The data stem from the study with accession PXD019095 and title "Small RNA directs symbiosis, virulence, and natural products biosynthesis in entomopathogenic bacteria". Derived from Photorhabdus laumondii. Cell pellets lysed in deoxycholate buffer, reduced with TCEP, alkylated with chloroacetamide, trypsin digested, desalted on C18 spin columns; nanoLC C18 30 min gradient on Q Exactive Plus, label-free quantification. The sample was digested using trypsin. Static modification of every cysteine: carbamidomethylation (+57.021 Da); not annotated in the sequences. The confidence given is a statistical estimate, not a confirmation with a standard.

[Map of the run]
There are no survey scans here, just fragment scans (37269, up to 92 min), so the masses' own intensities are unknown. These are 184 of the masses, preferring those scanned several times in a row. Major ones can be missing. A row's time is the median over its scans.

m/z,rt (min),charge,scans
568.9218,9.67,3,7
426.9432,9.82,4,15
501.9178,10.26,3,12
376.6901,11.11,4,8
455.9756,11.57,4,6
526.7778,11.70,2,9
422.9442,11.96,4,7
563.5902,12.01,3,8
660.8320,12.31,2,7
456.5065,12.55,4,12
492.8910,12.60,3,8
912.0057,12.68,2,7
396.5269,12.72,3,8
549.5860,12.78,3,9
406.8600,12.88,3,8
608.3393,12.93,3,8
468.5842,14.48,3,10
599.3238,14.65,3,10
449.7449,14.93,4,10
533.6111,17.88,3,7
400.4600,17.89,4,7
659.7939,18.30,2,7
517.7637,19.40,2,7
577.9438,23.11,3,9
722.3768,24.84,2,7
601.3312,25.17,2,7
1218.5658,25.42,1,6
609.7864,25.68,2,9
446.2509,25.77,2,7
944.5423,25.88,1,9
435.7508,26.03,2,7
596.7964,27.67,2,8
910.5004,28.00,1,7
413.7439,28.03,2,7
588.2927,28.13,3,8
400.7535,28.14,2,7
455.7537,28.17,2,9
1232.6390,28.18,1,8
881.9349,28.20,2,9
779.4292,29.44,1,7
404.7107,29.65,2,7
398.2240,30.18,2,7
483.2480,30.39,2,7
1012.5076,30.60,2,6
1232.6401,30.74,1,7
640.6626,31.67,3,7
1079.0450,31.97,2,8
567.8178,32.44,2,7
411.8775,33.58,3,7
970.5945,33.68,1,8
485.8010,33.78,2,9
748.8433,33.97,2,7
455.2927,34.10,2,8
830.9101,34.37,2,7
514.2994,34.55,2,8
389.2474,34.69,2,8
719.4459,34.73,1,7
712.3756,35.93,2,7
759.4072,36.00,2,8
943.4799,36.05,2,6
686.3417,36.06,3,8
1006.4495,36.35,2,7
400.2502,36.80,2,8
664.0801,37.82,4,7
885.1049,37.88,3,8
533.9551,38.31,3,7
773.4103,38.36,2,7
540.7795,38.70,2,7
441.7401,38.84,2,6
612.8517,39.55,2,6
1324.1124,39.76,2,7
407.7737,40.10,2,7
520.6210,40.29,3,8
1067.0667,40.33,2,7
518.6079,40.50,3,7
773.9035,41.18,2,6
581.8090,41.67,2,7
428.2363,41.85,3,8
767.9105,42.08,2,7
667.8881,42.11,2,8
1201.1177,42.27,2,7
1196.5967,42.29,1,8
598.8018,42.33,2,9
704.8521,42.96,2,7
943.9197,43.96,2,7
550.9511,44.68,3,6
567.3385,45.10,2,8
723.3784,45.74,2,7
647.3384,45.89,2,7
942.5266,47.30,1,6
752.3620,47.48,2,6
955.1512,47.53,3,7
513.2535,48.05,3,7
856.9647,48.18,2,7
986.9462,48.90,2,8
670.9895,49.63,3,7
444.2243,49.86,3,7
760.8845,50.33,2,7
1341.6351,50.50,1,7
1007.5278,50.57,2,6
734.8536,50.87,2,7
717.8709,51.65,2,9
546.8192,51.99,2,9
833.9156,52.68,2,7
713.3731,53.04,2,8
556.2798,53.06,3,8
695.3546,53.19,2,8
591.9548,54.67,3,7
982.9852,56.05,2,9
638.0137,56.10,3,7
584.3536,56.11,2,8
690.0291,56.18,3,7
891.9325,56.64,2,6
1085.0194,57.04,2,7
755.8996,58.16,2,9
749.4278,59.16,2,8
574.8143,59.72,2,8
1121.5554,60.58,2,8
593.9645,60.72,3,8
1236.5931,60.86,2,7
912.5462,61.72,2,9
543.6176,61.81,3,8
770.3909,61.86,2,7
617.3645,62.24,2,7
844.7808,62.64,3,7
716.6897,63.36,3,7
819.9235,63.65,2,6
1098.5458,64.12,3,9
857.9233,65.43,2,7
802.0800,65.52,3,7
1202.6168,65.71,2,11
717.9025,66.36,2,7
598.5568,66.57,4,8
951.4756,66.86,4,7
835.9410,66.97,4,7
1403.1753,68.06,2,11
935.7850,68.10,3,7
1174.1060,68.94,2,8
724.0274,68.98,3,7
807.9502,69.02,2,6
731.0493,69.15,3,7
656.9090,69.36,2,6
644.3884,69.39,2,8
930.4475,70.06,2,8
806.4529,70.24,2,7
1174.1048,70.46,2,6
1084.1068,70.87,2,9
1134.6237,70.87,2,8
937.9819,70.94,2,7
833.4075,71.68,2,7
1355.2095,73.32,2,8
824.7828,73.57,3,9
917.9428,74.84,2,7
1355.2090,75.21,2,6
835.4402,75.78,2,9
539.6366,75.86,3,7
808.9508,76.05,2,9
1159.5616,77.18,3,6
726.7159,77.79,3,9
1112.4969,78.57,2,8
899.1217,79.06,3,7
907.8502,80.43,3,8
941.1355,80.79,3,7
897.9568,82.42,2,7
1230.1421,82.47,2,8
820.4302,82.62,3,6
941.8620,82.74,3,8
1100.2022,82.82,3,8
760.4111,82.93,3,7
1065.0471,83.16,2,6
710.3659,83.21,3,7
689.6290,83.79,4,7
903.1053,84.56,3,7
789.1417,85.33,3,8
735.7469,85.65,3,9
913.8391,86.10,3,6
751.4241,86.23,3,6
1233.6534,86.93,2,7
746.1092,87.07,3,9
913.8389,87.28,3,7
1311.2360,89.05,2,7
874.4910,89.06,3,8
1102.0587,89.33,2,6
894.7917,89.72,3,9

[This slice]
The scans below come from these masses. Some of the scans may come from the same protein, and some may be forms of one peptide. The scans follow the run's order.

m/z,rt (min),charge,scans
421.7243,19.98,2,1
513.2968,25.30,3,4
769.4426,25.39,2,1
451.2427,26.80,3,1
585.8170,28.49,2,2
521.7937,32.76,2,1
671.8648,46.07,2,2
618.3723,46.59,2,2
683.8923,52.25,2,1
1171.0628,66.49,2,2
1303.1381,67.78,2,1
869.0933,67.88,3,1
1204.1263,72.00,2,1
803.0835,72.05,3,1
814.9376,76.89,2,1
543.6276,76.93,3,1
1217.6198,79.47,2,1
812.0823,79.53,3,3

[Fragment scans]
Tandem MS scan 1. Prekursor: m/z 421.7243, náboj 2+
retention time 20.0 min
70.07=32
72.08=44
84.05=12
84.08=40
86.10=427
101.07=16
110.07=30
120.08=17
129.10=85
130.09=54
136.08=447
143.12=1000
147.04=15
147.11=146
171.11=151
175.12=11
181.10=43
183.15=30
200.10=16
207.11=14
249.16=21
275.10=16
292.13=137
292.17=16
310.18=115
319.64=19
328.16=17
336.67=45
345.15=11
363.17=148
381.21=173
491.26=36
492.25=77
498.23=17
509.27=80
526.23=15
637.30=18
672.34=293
Labelled peaks:
147.11  y1+
310.18  y2+
381.21  y3+
509.27  y4+
672.34  y5+
336.67  y5++
171.11  b2+
129.10  y1-H2O+
130.09  y1-NH3+
292.17  y2-H2O+
491.26  y4-H2O+
492.25  y4-NH3+
328.16  y5-NH3++
143.12  a2+
200.10  QA internal
292.13  YQ internal
363.17  YQA internal
526.23  YQAY internal
84.05  imm Q-NH3
84.08  imm K-NH3
86.10  imm L/I
101.07  imm Q
136.08  imm Y
Top candidate: GLYQAYK
Est. probability: 99%

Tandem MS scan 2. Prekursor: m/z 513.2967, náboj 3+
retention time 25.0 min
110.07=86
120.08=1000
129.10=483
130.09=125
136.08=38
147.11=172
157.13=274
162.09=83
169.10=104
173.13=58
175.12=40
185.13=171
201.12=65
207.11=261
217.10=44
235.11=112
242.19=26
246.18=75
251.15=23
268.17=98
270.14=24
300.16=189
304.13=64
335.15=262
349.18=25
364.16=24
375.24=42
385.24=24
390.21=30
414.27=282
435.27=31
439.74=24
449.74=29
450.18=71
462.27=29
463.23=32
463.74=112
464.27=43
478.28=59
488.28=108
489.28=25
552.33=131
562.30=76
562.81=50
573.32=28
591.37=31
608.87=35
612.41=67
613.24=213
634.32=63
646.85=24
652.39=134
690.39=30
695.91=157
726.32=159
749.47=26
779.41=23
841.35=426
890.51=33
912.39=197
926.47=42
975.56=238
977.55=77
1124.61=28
Labelled peaks:
147.11  y1+
246.18  y2+
414.27  y4+
612.41  y6+
749.47  y7+
375.24  y7++
975.56  y9+
488.28  y9++
552.33  y10++
608.87  y11++
652.39  y12++
435.27  y12+++
695.91  y13++
464.27  y13+++
235.11  b2+
926.47  b8+
463.74  b8++
1124.61  b10+
562.81  b10++
646.85  b12++
129.10  y1-H2O+
130.09  y1-NH3+
217.10  b2-H2O+
304.13  b3-H2O+
207.11  a2+
169.10  PA internal
173.13  SI-CO internal
201.12  SI internal
242.19  IK internal
268.17  VPA internal
364.16  PEH internal
463.23  PEHV internal
562.30  PEHVV internal
110.07  imm H
120.08  imm F
Top candidate: FSSIKPEHVVPAVK
Est. probability: 99%

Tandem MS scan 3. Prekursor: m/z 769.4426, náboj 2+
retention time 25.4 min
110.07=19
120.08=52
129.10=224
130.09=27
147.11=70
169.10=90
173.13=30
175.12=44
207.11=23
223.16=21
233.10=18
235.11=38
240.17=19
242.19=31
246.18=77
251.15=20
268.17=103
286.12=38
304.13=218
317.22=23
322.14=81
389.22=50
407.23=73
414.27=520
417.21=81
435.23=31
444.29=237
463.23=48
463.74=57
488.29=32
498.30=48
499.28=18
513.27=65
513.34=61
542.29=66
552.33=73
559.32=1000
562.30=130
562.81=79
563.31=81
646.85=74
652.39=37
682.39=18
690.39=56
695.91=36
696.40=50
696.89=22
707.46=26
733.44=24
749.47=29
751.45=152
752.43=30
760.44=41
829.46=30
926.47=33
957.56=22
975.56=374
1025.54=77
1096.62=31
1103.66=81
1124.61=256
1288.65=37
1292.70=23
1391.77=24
Same neutral mass as scan 2, in a different charge state and at about the same time. Shared peaks include that scan's y2+, y4+, y7+, y9+, y9++, y10++, y12++ and y13++.
Labelled peaks:
147.11  y1+
246.18  y2+
317.22  y3+
414.27  y4+
513.34  y5+
749.47  y7+
975.56  y9+
488.29  y9++
1103.66  y10+
552.33  y10++
652.39  y12++
695.91  y13++
235.11  b2+
322.14  b3+
435.23  b4+
926.47  b8+
463.74  b8++
1025.54  b9+
513.27  b9++
1124.61  b10+
562.81  b10++
1292.70  b12+
646.85  b12++
1391.77  b13+
129.10  y1-H2O+
130.09  y1-NH3+
957.56  y9-H2O+
304.13  b3-H2O+
417.21  b4-H2O+
207.11  a2+
407.23  a4+
1096.62  a10+
760.44  parent-H2O++
169.10  PA internal
242.19  IK internal
268.17  VPA internal
463.23  PEHV internal
562.30  PEHVV internal
110.07  imm H
120.08  imm F
563.31  b10++ 13C
696.40  y13++ 13C
Top candidate: FSSIKPEHVVPAVK
Est. probability: 99%

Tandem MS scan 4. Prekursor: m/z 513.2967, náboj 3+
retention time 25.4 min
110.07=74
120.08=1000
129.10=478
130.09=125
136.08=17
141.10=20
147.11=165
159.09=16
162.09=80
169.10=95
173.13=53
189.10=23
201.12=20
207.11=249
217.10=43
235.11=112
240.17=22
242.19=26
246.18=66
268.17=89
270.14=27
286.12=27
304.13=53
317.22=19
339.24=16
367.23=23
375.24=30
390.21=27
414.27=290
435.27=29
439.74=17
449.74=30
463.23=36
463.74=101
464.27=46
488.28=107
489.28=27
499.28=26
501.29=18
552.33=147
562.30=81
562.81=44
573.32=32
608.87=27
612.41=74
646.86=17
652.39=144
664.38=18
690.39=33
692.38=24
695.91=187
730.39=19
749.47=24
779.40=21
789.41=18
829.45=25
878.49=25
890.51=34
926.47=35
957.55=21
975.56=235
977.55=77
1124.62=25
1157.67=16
The same precursor as scan 2 and at about the same time. Recurring here: that scan's y9+, y9++, y10++, y11++, y12++, y12+++, y13++ and y13+++.
Labelled peaks:
147.11  y1+
246.18  y2+
317.22  y3+
414.27  y4+
612.41  y6+
749.47  y7+
375.24  y7++
975.56  y9+
488.28  y9++
552.33  y10++
608.87  y11++
652.39  y12++
435.27  y12+++
695.91  y13++
464.27  y13+++
235.11  b2+
789.41  b7+
926.47  b8+
463.74  b8++
1124.62  b10+
562.81  b10++
646.86  b12++
129.10  y1-H2O+
130.09  y1-NH3+
957.55  y9-H2O+
217.10  b2-H2O+
304.13  b3-H2O+
207.11  a2+
141.10  PA-CO internal
169.10  PA internal
173.13  SI-CO internal
201.12  SI internal
242.19  IK internal
268.17  VPA internal
339.24  IKP internal
367.23  VVPA internal
463.23  PEHV internal
562.30  PEHVV internal
110.07  imm H
120.08  imm F
Top candidate: FSSIKPEHVVPAVK
Est. probability: 99%

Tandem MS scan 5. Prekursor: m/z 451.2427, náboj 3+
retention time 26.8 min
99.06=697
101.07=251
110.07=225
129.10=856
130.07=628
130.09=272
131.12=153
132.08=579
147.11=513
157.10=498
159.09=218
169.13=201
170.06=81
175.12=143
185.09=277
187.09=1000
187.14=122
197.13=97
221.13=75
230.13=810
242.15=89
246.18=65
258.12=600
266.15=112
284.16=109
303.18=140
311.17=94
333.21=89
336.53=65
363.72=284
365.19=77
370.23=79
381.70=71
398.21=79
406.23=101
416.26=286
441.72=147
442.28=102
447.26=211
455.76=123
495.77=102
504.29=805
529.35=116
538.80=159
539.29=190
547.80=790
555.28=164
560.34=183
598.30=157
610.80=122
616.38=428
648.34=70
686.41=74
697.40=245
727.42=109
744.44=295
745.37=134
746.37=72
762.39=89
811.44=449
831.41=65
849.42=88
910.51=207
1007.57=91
Labelled peaks:
147.11  y1+
246.18  y2+
333.21  y3+
447.26  y4+
560.34  y5+
697.40  y6+
811.44  y7+
406.23  y7++
910.51  y8+
455.76  y8++
1007.57  y9+
504.29  y9++
336.53  y9+++
547.80  y10++
258.12  b2+
129.10  y1-H2O+
130.09  y1-NH3+
495.77  y9-NH3++
538.80  y10-H2O++
539.29  y10-NH3++
230.13  a2+
169.13  PV-CO internal
185.09  SP internal
197.13  PV internal
266.15  SPV-H2O internal
284.16  SPV internal
311.17  PVN internal
365.19  NHL internal
398.21  SPVN internal
110.07  imm H
159.09  imm W
Top candidate: AWSPVNHLNSVK
Est. probability: 99%
Apparently also in the isolation window: GVQSILQR, 2+, precursor 450.77. Ions: b2+ 157.10, y1+ 175.12, y2+ 303.18, y3+ 416.26, y4+ 529.35, y5+ 616.38, y6+ 744.44

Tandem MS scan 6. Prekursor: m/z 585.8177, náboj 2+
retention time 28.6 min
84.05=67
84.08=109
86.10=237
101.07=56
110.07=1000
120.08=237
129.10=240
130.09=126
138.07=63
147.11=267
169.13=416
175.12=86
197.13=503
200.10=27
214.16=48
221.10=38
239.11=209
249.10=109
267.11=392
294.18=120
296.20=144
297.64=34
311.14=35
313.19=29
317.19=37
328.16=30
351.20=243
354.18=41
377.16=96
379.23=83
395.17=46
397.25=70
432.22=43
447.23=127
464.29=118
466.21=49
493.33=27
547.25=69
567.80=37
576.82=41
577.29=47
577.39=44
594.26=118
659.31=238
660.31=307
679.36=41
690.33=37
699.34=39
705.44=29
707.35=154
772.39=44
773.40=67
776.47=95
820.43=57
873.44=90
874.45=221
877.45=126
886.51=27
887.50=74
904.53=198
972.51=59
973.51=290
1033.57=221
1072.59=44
Labelled peaks:
147.11  y1+
294.18  y2+
351.20  y3+
464.29  y4+
705.44  y6+
776.47  y7+
904.53  y8+
1033.57  y9+
267.11  b2+
395.17  b3+
466.21  b4+
594.26  b5+
297.64  b5++
707.35  b6+
354.18  b6++
820.43  b7+
877.45  b8+
129.10  y1-H2O+
130.09  y1-NH3+
887.50  y8-NH3+
249.10  b2-H2O+
377.16  b3-H2O+
239.11  a2+
679.36  a6+
576.82  parent-H2O++
200.10  QA internal
313.19  AQL internal
328.16  QAQ internal
84.05  imm E-H2O
84.08  imm K-NH3
86.10  imm L/I
101.07  imm Q
110.07  imm H
120.08  imm F
Top candidate: HEQAQLLGFK
Est. probability: 99%

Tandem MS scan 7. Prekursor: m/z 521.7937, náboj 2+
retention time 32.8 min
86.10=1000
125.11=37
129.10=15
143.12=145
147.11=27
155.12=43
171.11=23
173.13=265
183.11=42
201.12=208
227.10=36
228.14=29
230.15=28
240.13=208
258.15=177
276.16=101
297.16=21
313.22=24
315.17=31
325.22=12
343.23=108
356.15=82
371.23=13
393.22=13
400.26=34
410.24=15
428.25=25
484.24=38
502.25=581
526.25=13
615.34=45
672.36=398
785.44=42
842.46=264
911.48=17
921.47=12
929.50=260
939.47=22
Labelled peaks:
147.11  y1+
276.16  y2+
502.25  y4+
615.34  y5+
672.36  y6+
785.44  y7+
393.22  y7++
842.46  y8+
929.50  y9+
201.12  b2+
258.15  b3+
371.23  b4+
428.25  b5+
129.10  y1-H2O+
484.24  y4-H2O+
911.48  y9-H2O+
183.11  b2-H2O+
240.13  b3-H2O+
410.24  b5-H2O+
173.13  a2+
230.15  a3+
343.23  a4+
400.26  a5+
143.12  GI-CO internal
171.11  GI internal
227.10  PE internal
228.14  GIG internal
315.17  SGIG internal
356.15  PEE internal
86.10  imm L/I
Top candidate: LSGIGLPEEK
Est. probability: 99%

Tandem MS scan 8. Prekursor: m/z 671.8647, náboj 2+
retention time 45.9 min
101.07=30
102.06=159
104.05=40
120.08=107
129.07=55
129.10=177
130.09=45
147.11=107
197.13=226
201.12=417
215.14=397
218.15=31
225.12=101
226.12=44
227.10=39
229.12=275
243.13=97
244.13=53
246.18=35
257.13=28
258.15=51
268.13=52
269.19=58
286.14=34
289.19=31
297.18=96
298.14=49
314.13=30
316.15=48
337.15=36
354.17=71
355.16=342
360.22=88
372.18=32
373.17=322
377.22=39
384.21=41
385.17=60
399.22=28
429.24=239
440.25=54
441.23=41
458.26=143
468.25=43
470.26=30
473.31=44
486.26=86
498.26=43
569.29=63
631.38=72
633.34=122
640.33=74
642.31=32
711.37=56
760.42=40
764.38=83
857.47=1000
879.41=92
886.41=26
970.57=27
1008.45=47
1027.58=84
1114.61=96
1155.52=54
Labelled peaks:
147.11  y1+
218.15  y2+
289.19  y3+
360.22  y4+
473.31  y5+
631.38  y7+
760.42  y8+
857.47  y9+
429.24  y9++
1027.58  y11+
1114.61  y12+
229.12  b2+
316.15  b3+
373.17  b4+
486.26  b5+
129.10  y1-H2O+
130.09  y1-NH3+
298.14  b3-H2O+
355.16  b4-H2O+
468.25  b5-H2O+
201.12  a2+
458.26  a5+
227.10  PE internal
258.15  LSG internal
314.13  PES internal
385.17  PESA internal
498.26  PESAI internal
569.29  PESAIA internal
102.06  imm E
Top candidate: DLSGLPESAIAAAK
Est. probability: 99%

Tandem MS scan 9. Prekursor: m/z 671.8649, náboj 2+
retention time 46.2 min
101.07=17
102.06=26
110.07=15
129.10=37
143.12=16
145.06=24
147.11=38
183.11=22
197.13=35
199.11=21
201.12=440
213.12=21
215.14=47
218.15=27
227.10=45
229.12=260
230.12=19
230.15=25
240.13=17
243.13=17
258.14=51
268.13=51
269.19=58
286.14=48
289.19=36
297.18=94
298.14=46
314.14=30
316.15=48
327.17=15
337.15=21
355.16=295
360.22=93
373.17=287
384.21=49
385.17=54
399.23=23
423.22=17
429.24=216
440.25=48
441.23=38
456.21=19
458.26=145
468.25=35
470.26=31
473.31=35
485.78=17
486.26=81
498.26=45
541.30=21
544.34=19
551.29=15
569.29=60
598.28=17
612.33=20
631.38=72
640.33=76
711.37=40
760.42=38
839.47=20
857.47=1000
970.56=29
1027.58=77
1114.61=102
Same precursor as scan 8 and at about the same time. The peaks in common include scan 8's y4+, y5+, y7+, y8+, y9+, y9++, y11+ and y12+.
Labelled peaks:
147.11  y1+
218.15  y2+
289.19  y3+
360.22  y4+
473.31  y5+
544.34  y6+
631.38  y7+
760.42  y8+
857.47  y9+
429.24  y9++
970.56  y10+
485.78  y10++
1027.58  y11+
1114.61  y12+
229.12  b2+
316.15  b3+
373.17  b4+
486.26  b5+
129.10  y1-H2O+
839.47  y9-H2O+
298.14  b3-H2O+
355.16  b4-H2O+
468.25  b5-H2O+
201.12  a2+
458.26  a5+
145.06  SG internal
199.11  PE-CO internal
227.10  PE internal
240.13  LSG-H2O internal
258.14  LSG internal
314.14  PES internal
385.17  PESA internal
498.26  PESAI internal
569.29  PESAIA internal
102.06  imm E
230.12  b2+ 13C
Top candidate: DLSGLPESAIAAAK
Est. probability: 99%

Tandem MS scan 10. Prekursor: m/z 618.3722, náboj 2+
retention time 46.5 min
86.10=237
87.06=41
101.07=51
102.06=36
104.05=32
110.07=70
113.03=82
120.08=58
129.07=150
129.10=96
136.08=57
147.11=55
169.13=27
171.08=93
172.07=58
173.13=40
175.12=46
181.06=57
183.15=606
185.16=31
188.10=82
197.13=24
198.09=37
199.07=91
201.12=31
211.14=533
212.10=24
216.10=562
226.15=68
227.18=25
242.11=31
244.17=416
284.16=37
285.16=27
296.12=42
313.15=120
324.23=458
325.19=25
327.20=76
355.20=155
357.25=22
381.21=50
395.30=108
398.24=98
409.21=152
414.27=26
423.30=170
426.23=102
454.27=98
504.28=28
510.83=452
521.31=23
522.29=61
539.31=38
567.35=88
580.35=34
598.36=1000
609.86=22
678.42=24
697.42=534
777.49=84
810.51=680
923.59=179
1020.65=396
Labelled peaks:
147.11  y1+
244.17  y2+
357.25  y3+
414.27  y4+
598.36  y6+
697.42  y7+
810.51  y8+
923.59  y9+
1020.65  y10+
510.83  y10++
216.10  b2+
313.15  b3+
129.10  y1-H2O+
226.15  y2-H2O+
580.35  y6-H2O+
198.09  b2-H2O+
199.07  b2-NH3+
296.12  b3-NH3+
409.21  b4-NH3+
521.31  b5-H2O+
522.29  b5-NH3+
188.10  a2+
285.16  a3+
609.86  parent-NH3++
169.13  VP-CO internal
183.15  PL-CO internal
197.13  VP internal
211.14  PL internal
212.10  NP internal
227.18  LL internal
242.11  PSG internal
284.16  VPS internal
324.23  PLL internal
325.19  NPL internal
355.20  PSGL internal
423.30  PLLV internal
86.10  imm L/I
87.06  imm N
Top candidate: TNPLLVPSGLPK
Est. probability: 99%

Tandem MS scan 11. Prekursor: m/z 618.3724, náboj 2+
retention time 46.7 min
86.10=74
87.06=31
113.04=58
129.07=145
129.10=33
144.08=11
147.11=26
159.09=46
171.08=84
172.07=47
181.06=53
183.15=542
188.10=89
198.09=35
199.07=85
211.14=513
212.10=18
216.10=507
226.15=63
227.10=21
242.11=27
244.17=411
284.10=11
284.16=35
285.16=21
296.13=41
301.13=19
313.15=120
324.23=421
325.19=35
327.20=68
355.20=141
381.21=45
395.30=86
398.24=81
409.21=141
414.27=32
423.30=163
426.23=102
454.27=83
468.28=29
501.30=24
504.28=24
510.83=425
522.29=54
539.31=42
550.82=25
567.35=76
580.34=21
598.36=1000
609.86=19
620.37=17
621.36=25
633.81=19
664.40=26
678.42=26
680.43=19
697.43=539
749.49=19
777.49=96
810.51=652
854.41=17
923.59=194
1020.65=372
Same precursor as scan 10 and at about the same time. The peaks in common include that scan's y2+, y4+, y6+, y7+, y8+, y9+, y10+ and y10++.
Labelled peaks:
147.11  y1+
244.17  y2+
414.27  y4+
501.30  y5+
598.36  y6+
697.43  y7+
810.51  y8+
923.59  y9+
1020.65  y10+
510.83  y10++
216.10  b2+
313.15  b3+
129.10  y1-H2O+
226.15  y2-H2O+
580.34  y6-H2O+
198.09  b2-H2O+
199.07  b2-NH3+
296.13  b3-NH3+
409.21  b4-NH3+
522.29  b5-NH3+
621.36  b6-NH3+
188.10  a2+
285.16  a3+
609.86  parent-NH3++
183.15  PL-CO internal
211.14  PL internal
212.10  NP internal
242.11  PSG internal
284.16  VPS internal
324.23  PLL internal
325.19  NPL internal
355.20  PSGL internal
423.30  PLLV internal
86.10  imm L/I
87.06  imm N
Top candidate: TNPLLVPSGLPK
Est. probability: 99%

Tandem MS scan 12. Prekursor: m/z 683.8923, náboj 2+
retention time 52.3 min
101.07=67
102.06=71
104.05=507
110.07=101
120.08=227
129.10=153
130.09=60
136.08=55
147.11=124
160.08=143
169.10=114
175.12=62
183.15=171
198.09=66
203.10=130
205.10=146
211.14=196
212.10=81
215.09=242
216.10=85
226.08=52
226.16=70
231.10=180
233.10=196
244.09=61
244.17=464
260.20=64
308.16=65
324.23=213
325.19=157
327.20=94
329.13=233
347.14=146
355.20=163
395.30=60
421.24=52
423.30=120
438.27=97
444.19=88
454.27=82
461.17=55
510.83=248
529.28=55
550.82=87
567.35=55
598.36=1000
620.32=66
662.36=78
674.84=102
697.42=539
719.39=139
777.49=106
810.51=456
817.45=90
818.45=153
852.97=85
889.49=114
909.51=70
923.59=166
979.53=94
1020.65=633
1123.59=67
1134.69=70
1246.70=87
Against scan 11, the neutral mass is about 131.04 Da heavier. Shared peaks include scan 11's y1+, y2+, y6+, y7+, y8+, y9+, y10+ and y10++. Moved by the same mass: scan 11's b2+ to 347.14 (b3+ here), b3+ to 444.19 (b4+ here).
Labelled peaks:
147.11  y1+
244.17  y2+
598.36  y6+
697.42  y7+
810.51  y8+
923.59  y9+
1020.65  y10+
510.83  y10++
1134.69  y11+
233.10  b2+
347.14  b3+
444.19  b4+
129.10  y1-H2O+
130.09  y1-NH3+
226.16  y2-H2O+
215.09  b2-H2O+
329.13  b3-H2O+
205.10  a2+
183.15  PL-CO internal
198.09  TN-H2O internal
211.14  PL internal
212.10  NP internal
216.10  TN internal
324.23  PLL internal
325.19  NPL internal
355.20  PSGL internal
423.30  PLLV internal
438.27  NPLL internal
104.05  imm M
Top candidate: MTNPLLVPSGLPK
Est. probability: 99%

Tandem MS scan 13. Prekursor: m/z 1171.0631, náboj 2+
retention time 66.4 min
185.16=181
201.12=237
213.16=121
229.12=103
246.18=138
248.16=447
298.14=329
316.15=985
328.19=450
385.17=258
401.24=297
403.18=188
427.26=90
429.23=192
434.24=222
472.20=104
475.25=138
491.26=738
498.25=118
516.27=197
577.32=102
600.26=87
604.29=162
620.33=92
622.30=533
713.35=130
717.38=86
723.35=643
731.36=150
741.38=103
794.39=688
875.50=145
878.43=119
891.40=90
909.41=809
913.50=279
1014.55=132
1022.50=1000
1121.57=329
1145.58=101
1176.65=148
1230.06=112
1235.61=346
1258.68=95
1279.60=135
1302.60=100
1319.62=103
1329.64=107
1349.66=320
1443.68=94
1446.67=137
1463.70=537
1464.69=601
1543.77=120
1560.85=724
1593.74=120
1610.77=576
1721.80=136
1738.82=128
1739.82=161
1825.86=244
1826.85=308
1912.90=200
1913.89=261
Labelled peaks:
248.16  y2+
434.24  y3+
491.26  y4+
622.30  y5+
723.35  y6+
794.39  y7+
909.41  y8+
1022.50  y9+
1121.57  y10+
1235.61  y11+
1349.66  y12+
1463.70  y13+
1610.77  y14+
1738.82  y15+
1825.86  y16+
1912.90  y17+
201.12  b2+
316.15  b3+
429.23  b4+
516.27  b5+
731.36  b7+
878.43  b8+
1319.62  b12+
604.29  y5-H2O+
891.40  y8-H2O+
1446.67  y13-NH3+
1593.74  y14-NH3+
1721.80  y15-NH3+
298.14  b3-H2O+
713.35  b7-H2O+
1302.60  b12-NH3+
401.24  a4+
229.12  DL internal
403.18  SDLS internal
1464.69  y13+ 13C
1739.82  y15+ 13C
1826.85  y16+ 13C
1913.89  y17+ 13C
Top candidate: LSDLSSQFNNNVLDATMGWTK
Est. probability: 99%
Apparently also in the isolation window: LVDVAQDLVVTEDDCGTHDGILMTPVIEGGDVK, 3+, precursor 1170.90. Ions: b2+ 213.16, y2+ 246.18, b3+ 328.19, b4+ 427.26, y5+ 475.25, y7+ 717.38, b7+ 741.38, y9+ 913.50, y10+ 1014.55, y11+ 1145.58, y12+ 1258.68

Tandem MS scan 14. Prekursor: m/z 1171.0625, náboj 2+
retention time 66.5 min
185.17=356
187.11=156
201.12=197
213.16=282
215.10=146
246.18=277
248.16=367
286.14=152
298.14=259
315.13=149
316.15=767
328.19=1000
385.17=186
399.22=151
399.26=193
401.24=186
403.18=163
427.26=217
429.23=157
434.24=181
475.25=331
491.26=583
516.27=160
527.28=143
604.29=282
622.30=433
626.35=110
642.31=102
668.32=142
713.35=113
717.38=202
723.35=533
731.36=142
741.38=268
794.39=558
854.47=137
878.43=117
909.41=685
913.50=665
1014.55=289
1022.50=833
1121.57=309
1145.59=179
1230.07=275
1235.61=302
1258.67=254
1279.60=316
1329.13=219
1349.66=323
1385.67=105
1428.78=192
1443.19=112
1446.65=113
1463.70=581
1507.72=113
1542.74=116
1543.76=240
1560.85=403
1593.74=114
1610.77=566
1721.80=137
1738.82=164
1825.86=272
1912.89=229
Same precursor as scan 13 and at about the same time. Recurring here: that scan's y10+, y11+, y12+, y13+, y14+, y15+, y16+ and y17+.
Labelled peaks:
248.16  y2+
434.24  y3+
491.26  y4+
622.30  y5+
723.35  y6+
794.39  y7+
909.41  y8+
1022.50  y9+
1121.57  y10+
1235.61  y11+
1349.66  y12+
1463.70  y13+
1610.77  y14+
1738.82  y15+
1825.86  y16+
1912.89  y17+
201.12  b2+
316.15  b3+
429.23  b4+
516.27  b5+
731.36  b7+
878.43  b8+
604.29  y5-H2O+
1593.74  y14-NH3+
1721.80  y15-NH3+
298.14  b3-H2O+
713.35  b7-H2O+
401.24  a4+
399.22  VLDA internal
403.18  SDLS internal
Top candidate: LSDLSSQFNNNVLDATMGWTK
Est. probability: 99%
Apparently also in the isolation window: LVDVAQDLVVTEDDCGTHDGILMTPVIEGGDVK, 3+, precursor 1170.90. Ions: b2+ 213.16, y2+ 246.18, b3+ 328.19, b4+ 427.26, y5+ 475.25, b6+ 626.35, y7+ 717.38, b7+ 741.38, b8+ 854.47, y9+ 913.50, y10+ 1014.55, y11+ 1145.59, y12+ 1258.67, y14+ 1428.78

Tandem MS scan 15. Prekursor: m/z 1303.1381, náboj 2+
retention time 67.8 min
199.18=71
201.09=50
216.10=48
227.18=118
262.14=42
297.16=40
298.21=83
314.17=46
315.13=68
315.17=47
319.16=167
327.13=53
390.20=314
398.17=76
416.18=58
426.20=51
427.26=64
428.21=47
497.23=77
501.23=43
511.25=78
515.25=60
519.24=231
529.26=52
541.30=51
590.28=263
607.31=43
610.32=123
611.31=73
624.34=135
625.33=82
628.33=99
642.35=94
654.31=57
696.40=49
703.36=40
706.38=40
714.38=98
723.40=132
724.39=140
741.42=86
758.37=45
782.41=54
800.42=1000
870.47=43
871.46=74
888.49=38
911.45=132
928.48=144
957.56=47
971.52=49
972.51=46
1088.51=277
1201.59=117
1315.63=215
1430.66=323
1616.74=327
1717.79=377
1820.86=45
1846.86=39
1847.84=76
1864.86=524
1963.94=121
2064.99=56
Labelled peaks:
262.14  y2+
319.16  y3+
390.20  y4+
519.24  y5+
590.28  y6+
703.36  y7+
800.42  y8+
928.48  y9+
1088.51  y10+
1201.59  y11+
1315.63  y12+
1430.66  y13+
1616.74  y14+
1717.79  y15+
1864.86  y16+
1963.94  y17+
2064.99  y18+
227.18  b2+
298.21  b3+
427.26  b4+
541.30  b5+
642.35  b6+
741.42  b7+
888.49  b8+
501.23  y5-H2O+
782.41  y8-H2O+
911.45  y9-NH3+
1846.86  y16-H2O+
1847.84  y16-NH3+
624.34  b6-H2O+
625.33  b6-NH3+
723.40  b7-H2O+
724.39  b7-NH3+
870.47  b8-H2O+
871.46  b8-NH3+
971.52  b9-H2O+
972.51  b9-NH3+
199.18  a2+
201.09  AE internal
216.10  NT internal
297.16  NTV-H2O internal
314.17  LAE internal
315.13  AEN internal
315.17  NTV internal
416.18  AENT internal
428.21  LAEN internal
Top candidate: ILAENTVFTWDNLCQPLAEAGDK
Est. probability: 99%

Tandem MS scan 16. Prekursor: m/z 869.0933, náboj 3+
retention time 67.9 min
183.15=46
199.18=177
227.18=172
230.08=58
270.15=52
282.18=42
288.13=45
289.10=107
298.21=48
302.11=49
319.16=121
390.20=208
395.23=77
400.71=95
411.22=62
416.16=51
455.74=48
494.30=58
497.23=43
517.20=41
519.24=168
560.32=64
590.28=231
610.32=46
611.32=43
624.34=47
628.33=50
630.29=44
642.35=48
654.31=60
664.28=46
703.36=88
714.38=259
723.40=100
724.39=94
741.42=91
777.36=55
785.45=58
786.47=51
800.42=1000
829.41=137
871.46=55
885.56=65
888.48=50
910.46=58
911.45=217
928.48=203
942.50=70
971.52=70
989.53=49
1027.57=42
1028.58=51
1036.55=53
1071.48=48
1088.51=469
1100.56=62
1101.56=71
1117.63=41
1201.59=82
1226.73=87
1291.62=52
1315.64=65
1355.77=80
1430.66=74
The same neutral mass as scan 15, in a different charge state and at about the same time. Recurring here: scan 15's y6+, y7+, y8+, y9+, y10+, y11+, y12+ and y13+.
Labelled peaks:
319.16  y3+
390.20  y4+
519.24  y5+
590.28  y6+
703.36  y7+
800.42  y8+
400.71  y8++
928.48  y9+
1088.51  y10+
1201.59  y11+
1315.64  y12+
1430.66  y13+
227.18  b2+
298.21  b3+
642.35  b6+
741.42  b7+
888.48  b8+
989.53  b9+
910.46  y9-H2O+
911.45  y9-NH3+
455.74  y9-H2O++
1071.48  y10-NH3+
624.34  b6-H2O+
723.40  b7-H2O+
724.39  b7-NH3+
871.46  b8-NH3+
971.52  b9-H2O+
199.18  a2+
230.08  DN internal
282.18  PLA internal
288.13  TW internal
289.10  CQ internal
302.11  WD internal
411.22  PLAE internal
416.16  WDN internal
517.20  TWDN internal
Top candidate: ILAENTVFTWDNLCQPLAEAGDK
Est. probability: 99%
Apparently also in the isolation window: TDLDKLVIEMETNGTIDPEEAIR, 3+, precursor 868.10. Ions: y6+ 714.38, b7+ 785.45, y7+ 829.41, y8+ 942.50, b9+ 1027.57, y10+ 1100.56

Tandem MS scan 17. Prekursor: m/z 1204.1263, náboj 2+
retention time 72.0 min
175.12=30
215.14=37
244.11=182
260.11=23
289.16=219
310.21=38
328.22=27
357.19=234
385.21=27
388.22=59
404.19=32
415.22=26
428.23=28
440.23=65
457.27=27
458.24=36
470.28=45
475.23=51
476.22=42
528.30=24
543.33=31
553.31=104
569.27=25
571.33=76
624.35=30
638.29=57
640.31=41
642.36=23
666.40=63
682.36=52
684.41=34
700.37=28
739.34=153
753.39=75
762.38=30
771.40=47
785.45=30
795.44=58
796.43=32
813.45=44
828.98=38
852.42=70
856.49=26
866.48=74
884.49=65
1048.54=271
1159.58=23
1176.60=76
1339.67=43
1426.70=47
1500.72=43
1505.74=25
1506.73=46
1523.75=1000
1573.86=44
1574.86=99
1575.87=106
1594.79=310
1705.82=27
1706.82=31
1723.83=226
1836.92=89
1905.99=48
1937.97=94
Labelled peaks:
175.12  y1+
289.16  y2+
404.19  y3+
475.23  y4+
638.29  y5+
739.34  y6+
852.42  y7+
1048.54  y9+
1176.60  y10+
1339.67  y11+
1426.70  y12+
1523.75  y13+
762.38  y13++
1594.79  y14+
1723.83  y15+
1836.92  y16+
1937.97  y17+
244.11  b2+
357.19  b3+
470.28  b4+
571.33  b5+
684.41  b6+
813.45  b7+
884.49  b8+
1159.58  y10-NH3+
1505.74  y13-H2O+
1506.73  y13-NH3+
1705.82  y15-H2O+
553.31  b5-H2O+
666.40  b6-H2O+
795.44  b7-H2O+
866.48  b8-H2O+
543.33  a5+
856.49  a8+
215.14  LT internal
310.21  PVI internal
328.22  LLT internal
415.22  TLEA internal
457.27  LTLE internal
476.22  PSYQ internal
796.43  b7-H2O+ 13C
1706.82  y15-H2O+ 13C
Top candidate: GWLLTLEAPSYQPVITYADNR
Est. probability: 90%

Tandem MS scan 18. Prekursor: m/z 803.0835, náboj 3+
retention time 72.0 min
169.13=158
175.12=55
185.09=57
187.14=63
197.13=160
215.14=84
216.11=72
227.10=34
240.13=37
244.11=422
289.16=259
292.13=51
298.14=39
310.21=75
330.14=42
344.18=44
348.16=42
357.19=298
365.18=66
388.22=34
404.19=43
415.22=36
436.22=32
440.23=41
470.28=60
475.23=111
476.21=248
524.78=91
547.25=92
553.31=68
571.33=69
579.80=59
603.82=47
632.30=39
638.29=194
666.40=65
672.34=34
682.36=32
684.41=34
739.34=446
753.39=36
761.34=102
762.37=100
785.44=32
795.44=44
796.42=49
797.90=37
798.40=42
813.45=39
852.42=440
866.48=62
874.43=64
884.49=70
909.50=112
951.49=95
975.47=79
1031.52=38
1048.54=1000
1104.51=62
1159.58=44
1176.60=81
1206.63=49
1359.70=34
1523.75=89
The same neutral mass as scan 17, at another charge and at about the same time. The peaks in common include that scan's y4+, y5+, y6+, y7+, y9+, y10+, y13+ and y13++.
Labelled peaks:
175.12  y1+
289.16  y2+
404.19  y3+
475.23  y4+
638.29  y5+
739.34  y6+
852.42  y7+
951.49  y8+
1048.54  y9+
524.78  y9++
1176.60  y10+
1523.75  y13+
762.37  y13++
797.90  y14++
244.11  b2+
357.19  b3+
470.28  b4+
571.33  b5+
684.41  b6+
813.45  b7+
884.49  b8+
1359.70  b12+
1031.52  y9-NH3+
1159.58  y10-NH3+
579.80  y10-H2O++
553.31  b5-H2O+
666.40  b6-H2O+
795.44  b7-H2O+
866.48  b8-H2O+
216.11  a2+
169.13  PV-CO internal
185.09  PS internal
187.14  LT-CO internal
197.13  PV internal
215.14  LT internal
292.13  YQ internal
298.14  EAP internal
310.21  PVI internal
330.14  PSY-H2O internal
344.18  TLE internal
348.16  PSY internal
415.22  TLEA internal
476.21  PSYQ internal
672.34  PSYQPV internal
798.40  y14++ 13C
Top candidate: GWLLTLEAPSYQPVITYADNR
Est. probability: 99%
Apparently also in the isolation window: NFNLHGLLPEAVETIEEQAER, 3+, precursor 803.74. Ions: y5+ 632.30, y6+ 761.34, b7+ 796.42, y7+ 874.43, b8+ 909.50, y8+ 975.47, y9+ 1104.51, b11+ 1206.63

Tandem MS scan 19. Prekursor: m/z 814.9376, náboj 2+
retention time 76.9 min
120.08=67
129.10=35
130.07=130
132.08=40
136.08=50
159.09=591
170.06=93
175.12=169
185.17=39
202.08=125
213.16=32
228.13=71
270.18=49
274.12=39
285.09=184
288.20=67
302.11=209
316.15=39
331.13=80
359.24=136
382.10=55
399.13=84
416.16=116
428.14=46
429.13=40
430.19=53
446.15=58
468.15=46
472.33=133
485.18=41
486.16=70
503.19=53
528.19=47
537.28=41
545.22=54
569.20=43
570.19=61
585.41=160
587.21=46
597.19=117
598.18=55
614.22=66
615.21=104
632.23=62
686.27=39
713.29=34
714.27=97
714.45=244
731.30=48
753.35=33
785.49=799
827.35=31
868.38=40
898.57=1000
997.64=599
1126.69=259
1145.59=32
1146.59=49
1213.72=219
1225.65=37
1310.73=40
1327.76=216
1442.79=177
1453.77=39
Labelled peaks:
175.12  y1+
288.20  y2+
359.24  y3+
472.33  y4+
585.41  y5+
714.45  y6+
785.49  y7+
898.57  y8+
997.64  y9+
1126.69  y10+
1213.72  y11+
1327.76  y12+
1442.79  y13+
302.11  b2+
416.16  b3+
503.19  b4+
632.23  b5+
731.30  b6+
1310.73  y12-NH3+
399.13  b3-NH3+
485.18  b4-H2O+
486.16  b4-NH3+
614.22  b5-H2O+
615.21  b5-NH3+
713.29  b6-H2O+
714.27  b6-NH3+
827.35  b7-NH3+
274.12  a2+
185.17  VI-CO internal
202.08  NS internal
213.16  VI internal
316.15  SEV internal
331.13  NSE internal
430.19  NSEV internal
446.15  DNSE internal
159.09  imm W
Top candidate: WDNSEVIAEILALR
Est. probability: 99%

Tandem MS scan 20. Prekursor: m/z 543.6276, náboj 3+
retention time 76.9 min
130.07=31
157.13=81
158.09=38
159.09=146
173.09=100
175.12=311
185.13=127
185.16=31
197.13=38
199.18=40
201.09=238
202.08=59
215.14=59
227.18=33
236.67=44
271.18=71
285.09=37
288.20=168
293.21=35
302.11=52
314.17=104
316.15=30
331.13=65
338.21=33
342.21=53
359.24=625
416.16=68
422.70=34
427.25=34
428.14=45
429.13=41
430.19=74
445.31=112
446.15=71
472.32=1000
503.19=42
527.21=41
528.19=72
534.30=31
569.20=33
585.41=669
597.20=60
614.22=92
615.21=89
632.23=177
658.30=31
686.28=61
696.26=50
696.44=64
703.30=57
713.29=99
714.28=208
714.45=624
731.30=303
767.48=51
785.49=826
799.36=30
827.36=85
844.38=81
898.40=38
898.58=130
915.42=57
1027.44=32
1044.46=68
Same neutral mass as scan 19, at another charge and at about the same time. The peaks in common include scan 19's y1+, y2+, y3+, y4+, y5+, y6+, y7+ and y8+.
Labelled peaks:
175.12  y1+
288.20  y2+
359.24  y3+
472.32  y4+
236.67  y4++
585.41  y5+
293.21  y5++
714.45  y6+
785.49  y7+
898.58  y8+
302.11  b2+
416.16  b3+
503.19  b4+
632.23  b5+
731.30  b6+
844.38  b7+
915.42  b8+
1044.46  b9+
158.09  y1-NH3+
271.18  y2-NH3+
342.21  y3-NH3+
696.44  y6-H2O+
767.48  y7-H2O+
614.22  b5-H2O+
615.21  b5-NH3+
713.29  b6-H2O+
714.28  b6-NH3+
827.36  b7-NH3+
898.40  b8-NH3+
1027.44  b9-NH3+
703.30  a6+
157.13  IA-CO internal
173.09  AE-CO internal
185.13  IA internal
199.18  IL-CO internal
201.09  AE internal
202.08  NS internal
227.18  IL internal
314.17  IAE internal
316.15  SEV internal
331.13  NSE internal
427.25  IAEI internal
430.19  NSEV internal
446.15  DNSE internal
159.09  imm W
Top candidate: WDNSEVIAEILALR
Est. probability: 99%

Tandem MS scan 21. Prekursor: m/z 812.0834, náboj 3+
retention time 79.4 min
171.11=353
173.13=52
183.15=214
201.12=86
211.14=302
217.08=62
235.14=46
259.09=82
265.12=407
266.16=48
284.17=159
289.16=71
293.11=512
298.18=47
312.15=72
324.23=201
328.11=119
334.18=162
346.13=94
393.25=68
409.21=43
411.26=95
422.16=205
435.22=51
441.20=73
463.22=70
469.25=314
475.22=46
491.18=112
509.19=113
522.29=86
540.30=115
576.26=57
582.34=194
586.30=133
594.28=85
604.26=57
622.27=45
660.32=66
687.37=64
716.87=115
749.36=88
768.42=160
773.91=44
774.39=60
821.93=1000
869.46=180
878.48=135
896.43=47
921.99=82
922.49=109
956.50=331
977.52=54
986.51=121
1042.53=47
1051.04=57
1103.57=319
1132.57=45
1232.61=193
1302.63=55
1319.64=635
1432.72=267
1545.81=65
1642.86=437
Labelled peaks:
284.17  y2+
469.25  y4+
582.34  y5+
768.42  y6+
869.46  y7+
956.50  y8+
1103.57  y9+
1232.61  y10+
1319.64  y11+
660.32  y11++
1432.72  y12+
716.87  y12++
1545.81  y13+
1642.86  y14+
821.93  y14++
878.48  y15++
921.99  y16++
986.51  y17++
1051.04  y18++
1132.57  y19++
171.11  b2+
334.18  b3+
463.22  b4+
266.16  y2-H2O+
1042.53  y18-NH3++
435.22  a4+
173.13  SL-CO internal
183.15  LP-CO internal
201.12  SL internal
211.14  LP internal
217.08  ES internal
259.09  EE internal
265.12  YE-CO internal
293.11  YE internal
298.18  SLP internal
324.23  LPL internal
328.11  EES-H2O internal
346.13  EES internal
411.26  SLPL internal
422.16  YEE internal
509.19  YEES internal
540.30  PLLSE internal
687.37  PLLSEF internal
922.49  y16++ 13C
Top candidate: AVYEESLPLLSEFSTWLGQHK
Est. probability: 99%

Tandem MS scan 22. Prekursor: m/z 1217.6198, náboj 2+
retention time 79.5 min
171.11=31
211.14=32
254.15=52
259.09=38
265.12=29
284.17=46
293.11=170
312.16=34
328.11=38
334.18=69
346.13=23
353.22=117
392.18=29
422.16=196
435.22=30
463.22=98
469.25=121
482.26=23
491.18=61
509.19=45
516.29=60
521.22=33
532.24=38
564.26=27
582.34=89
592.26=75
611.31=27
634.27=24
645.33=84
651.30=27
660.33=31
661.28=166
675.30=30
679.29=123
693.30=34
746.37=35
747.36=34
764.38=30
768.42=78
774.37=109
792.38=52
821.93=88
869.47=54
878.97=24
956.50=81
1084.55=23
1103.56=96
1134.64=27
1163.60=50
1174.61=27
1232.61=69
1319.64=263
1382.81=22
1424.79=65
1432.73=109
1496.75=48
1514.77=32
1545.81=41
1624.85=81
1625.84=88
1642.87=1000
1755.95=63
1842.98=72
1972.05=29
Same neutral mass as scan 21, at another charge and at about the same time. The peaks in common include that scan's y9+, y10+, y11+, y11++, y12+, y13+, y14+ and y14++.
Labelled peaks:
284.17  y2+
469.25  y4+
582.34  y5+
768.42  y6+
869.47  y7+
956.50  y8+
1103.56  y9+
1232.61  y10+
1319.64  y11+
660.33  y11++
1432.73  y12+
1545.81  y13+
1642.87  y14+
821.93  y14++
1755.95  y15+
1842.98  y16+
171.11  b2+
334.18  b3+
463.22  b4+
592.26  b5+
679.29  b6+
792.38  b7+
1624.85  y14-H2O+
1625.84  y14-NH3+
661.28  b6-H2O+
774.37  b7-H2O+
435.22  a4+
564.26  a5+
651.30  a6+
764.38  a7+
211.14  LP internal
259.09  EE internal
265.12  YE-CO internal
293.11  YE internal
328.11  EES-H2O internal
346.13  EES internal
392.18  VYE internal
422.16  YEE internal
509.19  YEES internal
521.22  VYEE internal
Top candidate: AVYEESLPLLSEFSTWLGQHK
Est. probability: 99%

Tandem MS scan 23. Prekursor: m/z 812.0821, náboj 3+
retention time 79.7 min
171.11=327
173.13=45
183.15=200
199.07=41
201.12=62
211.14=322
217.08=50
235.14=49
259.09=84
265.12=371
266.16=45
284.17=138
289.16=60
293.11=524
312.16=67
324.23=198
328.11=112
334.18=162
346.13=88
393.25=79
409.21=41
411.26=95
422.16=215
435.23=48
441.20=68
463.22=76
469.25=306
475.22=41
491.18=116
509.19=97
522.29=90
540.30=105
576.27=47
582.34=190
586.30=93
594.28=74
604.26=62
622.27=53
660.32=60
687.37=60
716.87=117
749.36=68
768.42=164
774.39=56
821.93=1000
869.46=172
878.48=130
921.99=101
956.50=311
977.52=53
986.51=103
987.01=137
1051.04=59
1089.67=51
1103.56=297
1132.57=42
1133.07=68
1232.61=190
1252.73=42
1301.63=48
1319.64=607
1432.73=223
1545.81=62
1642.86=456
The same neutral mass as scan 22, in a different charge state and at about the same time. Shared peaks include that scan's y9+, y10+, y11+, y11++, y12+, y13+, y14+ and y14++.
Labelled peaks:
284.17  y2+
469.25  y4+
582.34  y5+
768.42  y6+
869.46  y7+
956.50  y8+
1103.56  y9+
1232.61  y10+
1319.64  y11+
660.32  y11++
1432.73  y12+
716.87  y12++
1545.81  y13+
1642.86  y14+
821.93  y14++
878.48  y15++
921.99  y16++
986.51  y17++
1051.04  y18++
1132.57  y19++
171.11  b2+
334.18  b3+
463.22  b4+
266.16  y2-H2O+
1301.63  y11-H2O+
977.52  y17-H2O++
435.23  a4+
173.13  SL-CO internal
183.15  LP-CO internal
199.07  ES-H2O internal
201.12  SL internal
211.14  LP internal
217.08  ES internal
259.09  EE internal
265.12  YE-CO internal
293.11  YE internal
324.23  LPL internal
328.11  EES-H2O internal
346.13  EES internal
411.26  SLPL internal
422.16  YEE internal
509.19  YEES internal
540.30  PLLSE internal
687.37  PLLSEF internal
987.01  y17++ 13C
1133.07  y19++ 13C
Top candidate: AVYEESLPLLSEFSTWLGQHK
Est. probability: 99%

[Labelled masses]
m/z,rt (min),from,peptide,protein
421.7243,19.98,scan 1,GLYQAYK,prlC
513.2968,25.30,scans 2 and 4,FSSIKPEHVVPAVK,prlC
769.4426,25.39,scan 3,FSSIKPEHVVPAVK,prlC
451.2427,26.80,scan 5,AWSPVNHLNSVK,prlC
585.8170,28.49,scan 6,HEQAQLLGFK,prlC
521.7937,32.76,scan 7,LSGIGLPEEK,prlC
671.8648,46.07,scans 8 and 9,DLSGLPESAIAAAK,prlC
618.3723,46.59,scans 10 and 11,TNPLLVPSGLPK,prlC
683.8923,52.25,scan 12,MTNPLLVPSGLPK,prlC
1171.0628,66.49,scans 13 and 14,LSDLSSQFNNNVLDATMGWTK,prlC
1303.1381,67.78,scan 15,ILAENTVFTWDNLCQPLAEAGDK,prlC
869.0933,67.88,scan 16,ILAENTVFTWDNLCQPLAEAGDK,prlC
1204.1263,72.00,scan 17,GWLLTLEAPSYQPVITYADNR,prlC
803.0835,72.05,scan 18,GWLLTLEAPSYQPVITYADNR,prlC
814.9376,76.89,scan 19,WDNSEVIAEILALR,prlC
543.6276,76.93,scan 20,WDNSEVIAEILALR,prlC
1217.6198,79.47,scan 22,AVYEESLPLLSEFSTWLGQHK,prlC
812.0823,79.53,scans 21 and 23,AVYEESLPLLSEFSTWLGQHK,prlC

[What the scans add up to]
- Scans 1, 2, 3, 4, 5, 6, 7, 8, 9, 10, 11, 12, 13, 14, 15, 16, 17, 18, 19, 20, 21, 22 and 23: 13 peptides of oligopeptidase A (prlC, A0A6L9JNL0). These scans cover residues 1-27, 40-62, 66-77, 84-111, 139-148, 159-179, 186-199, 209-229 and 253-276 of its 680 residues.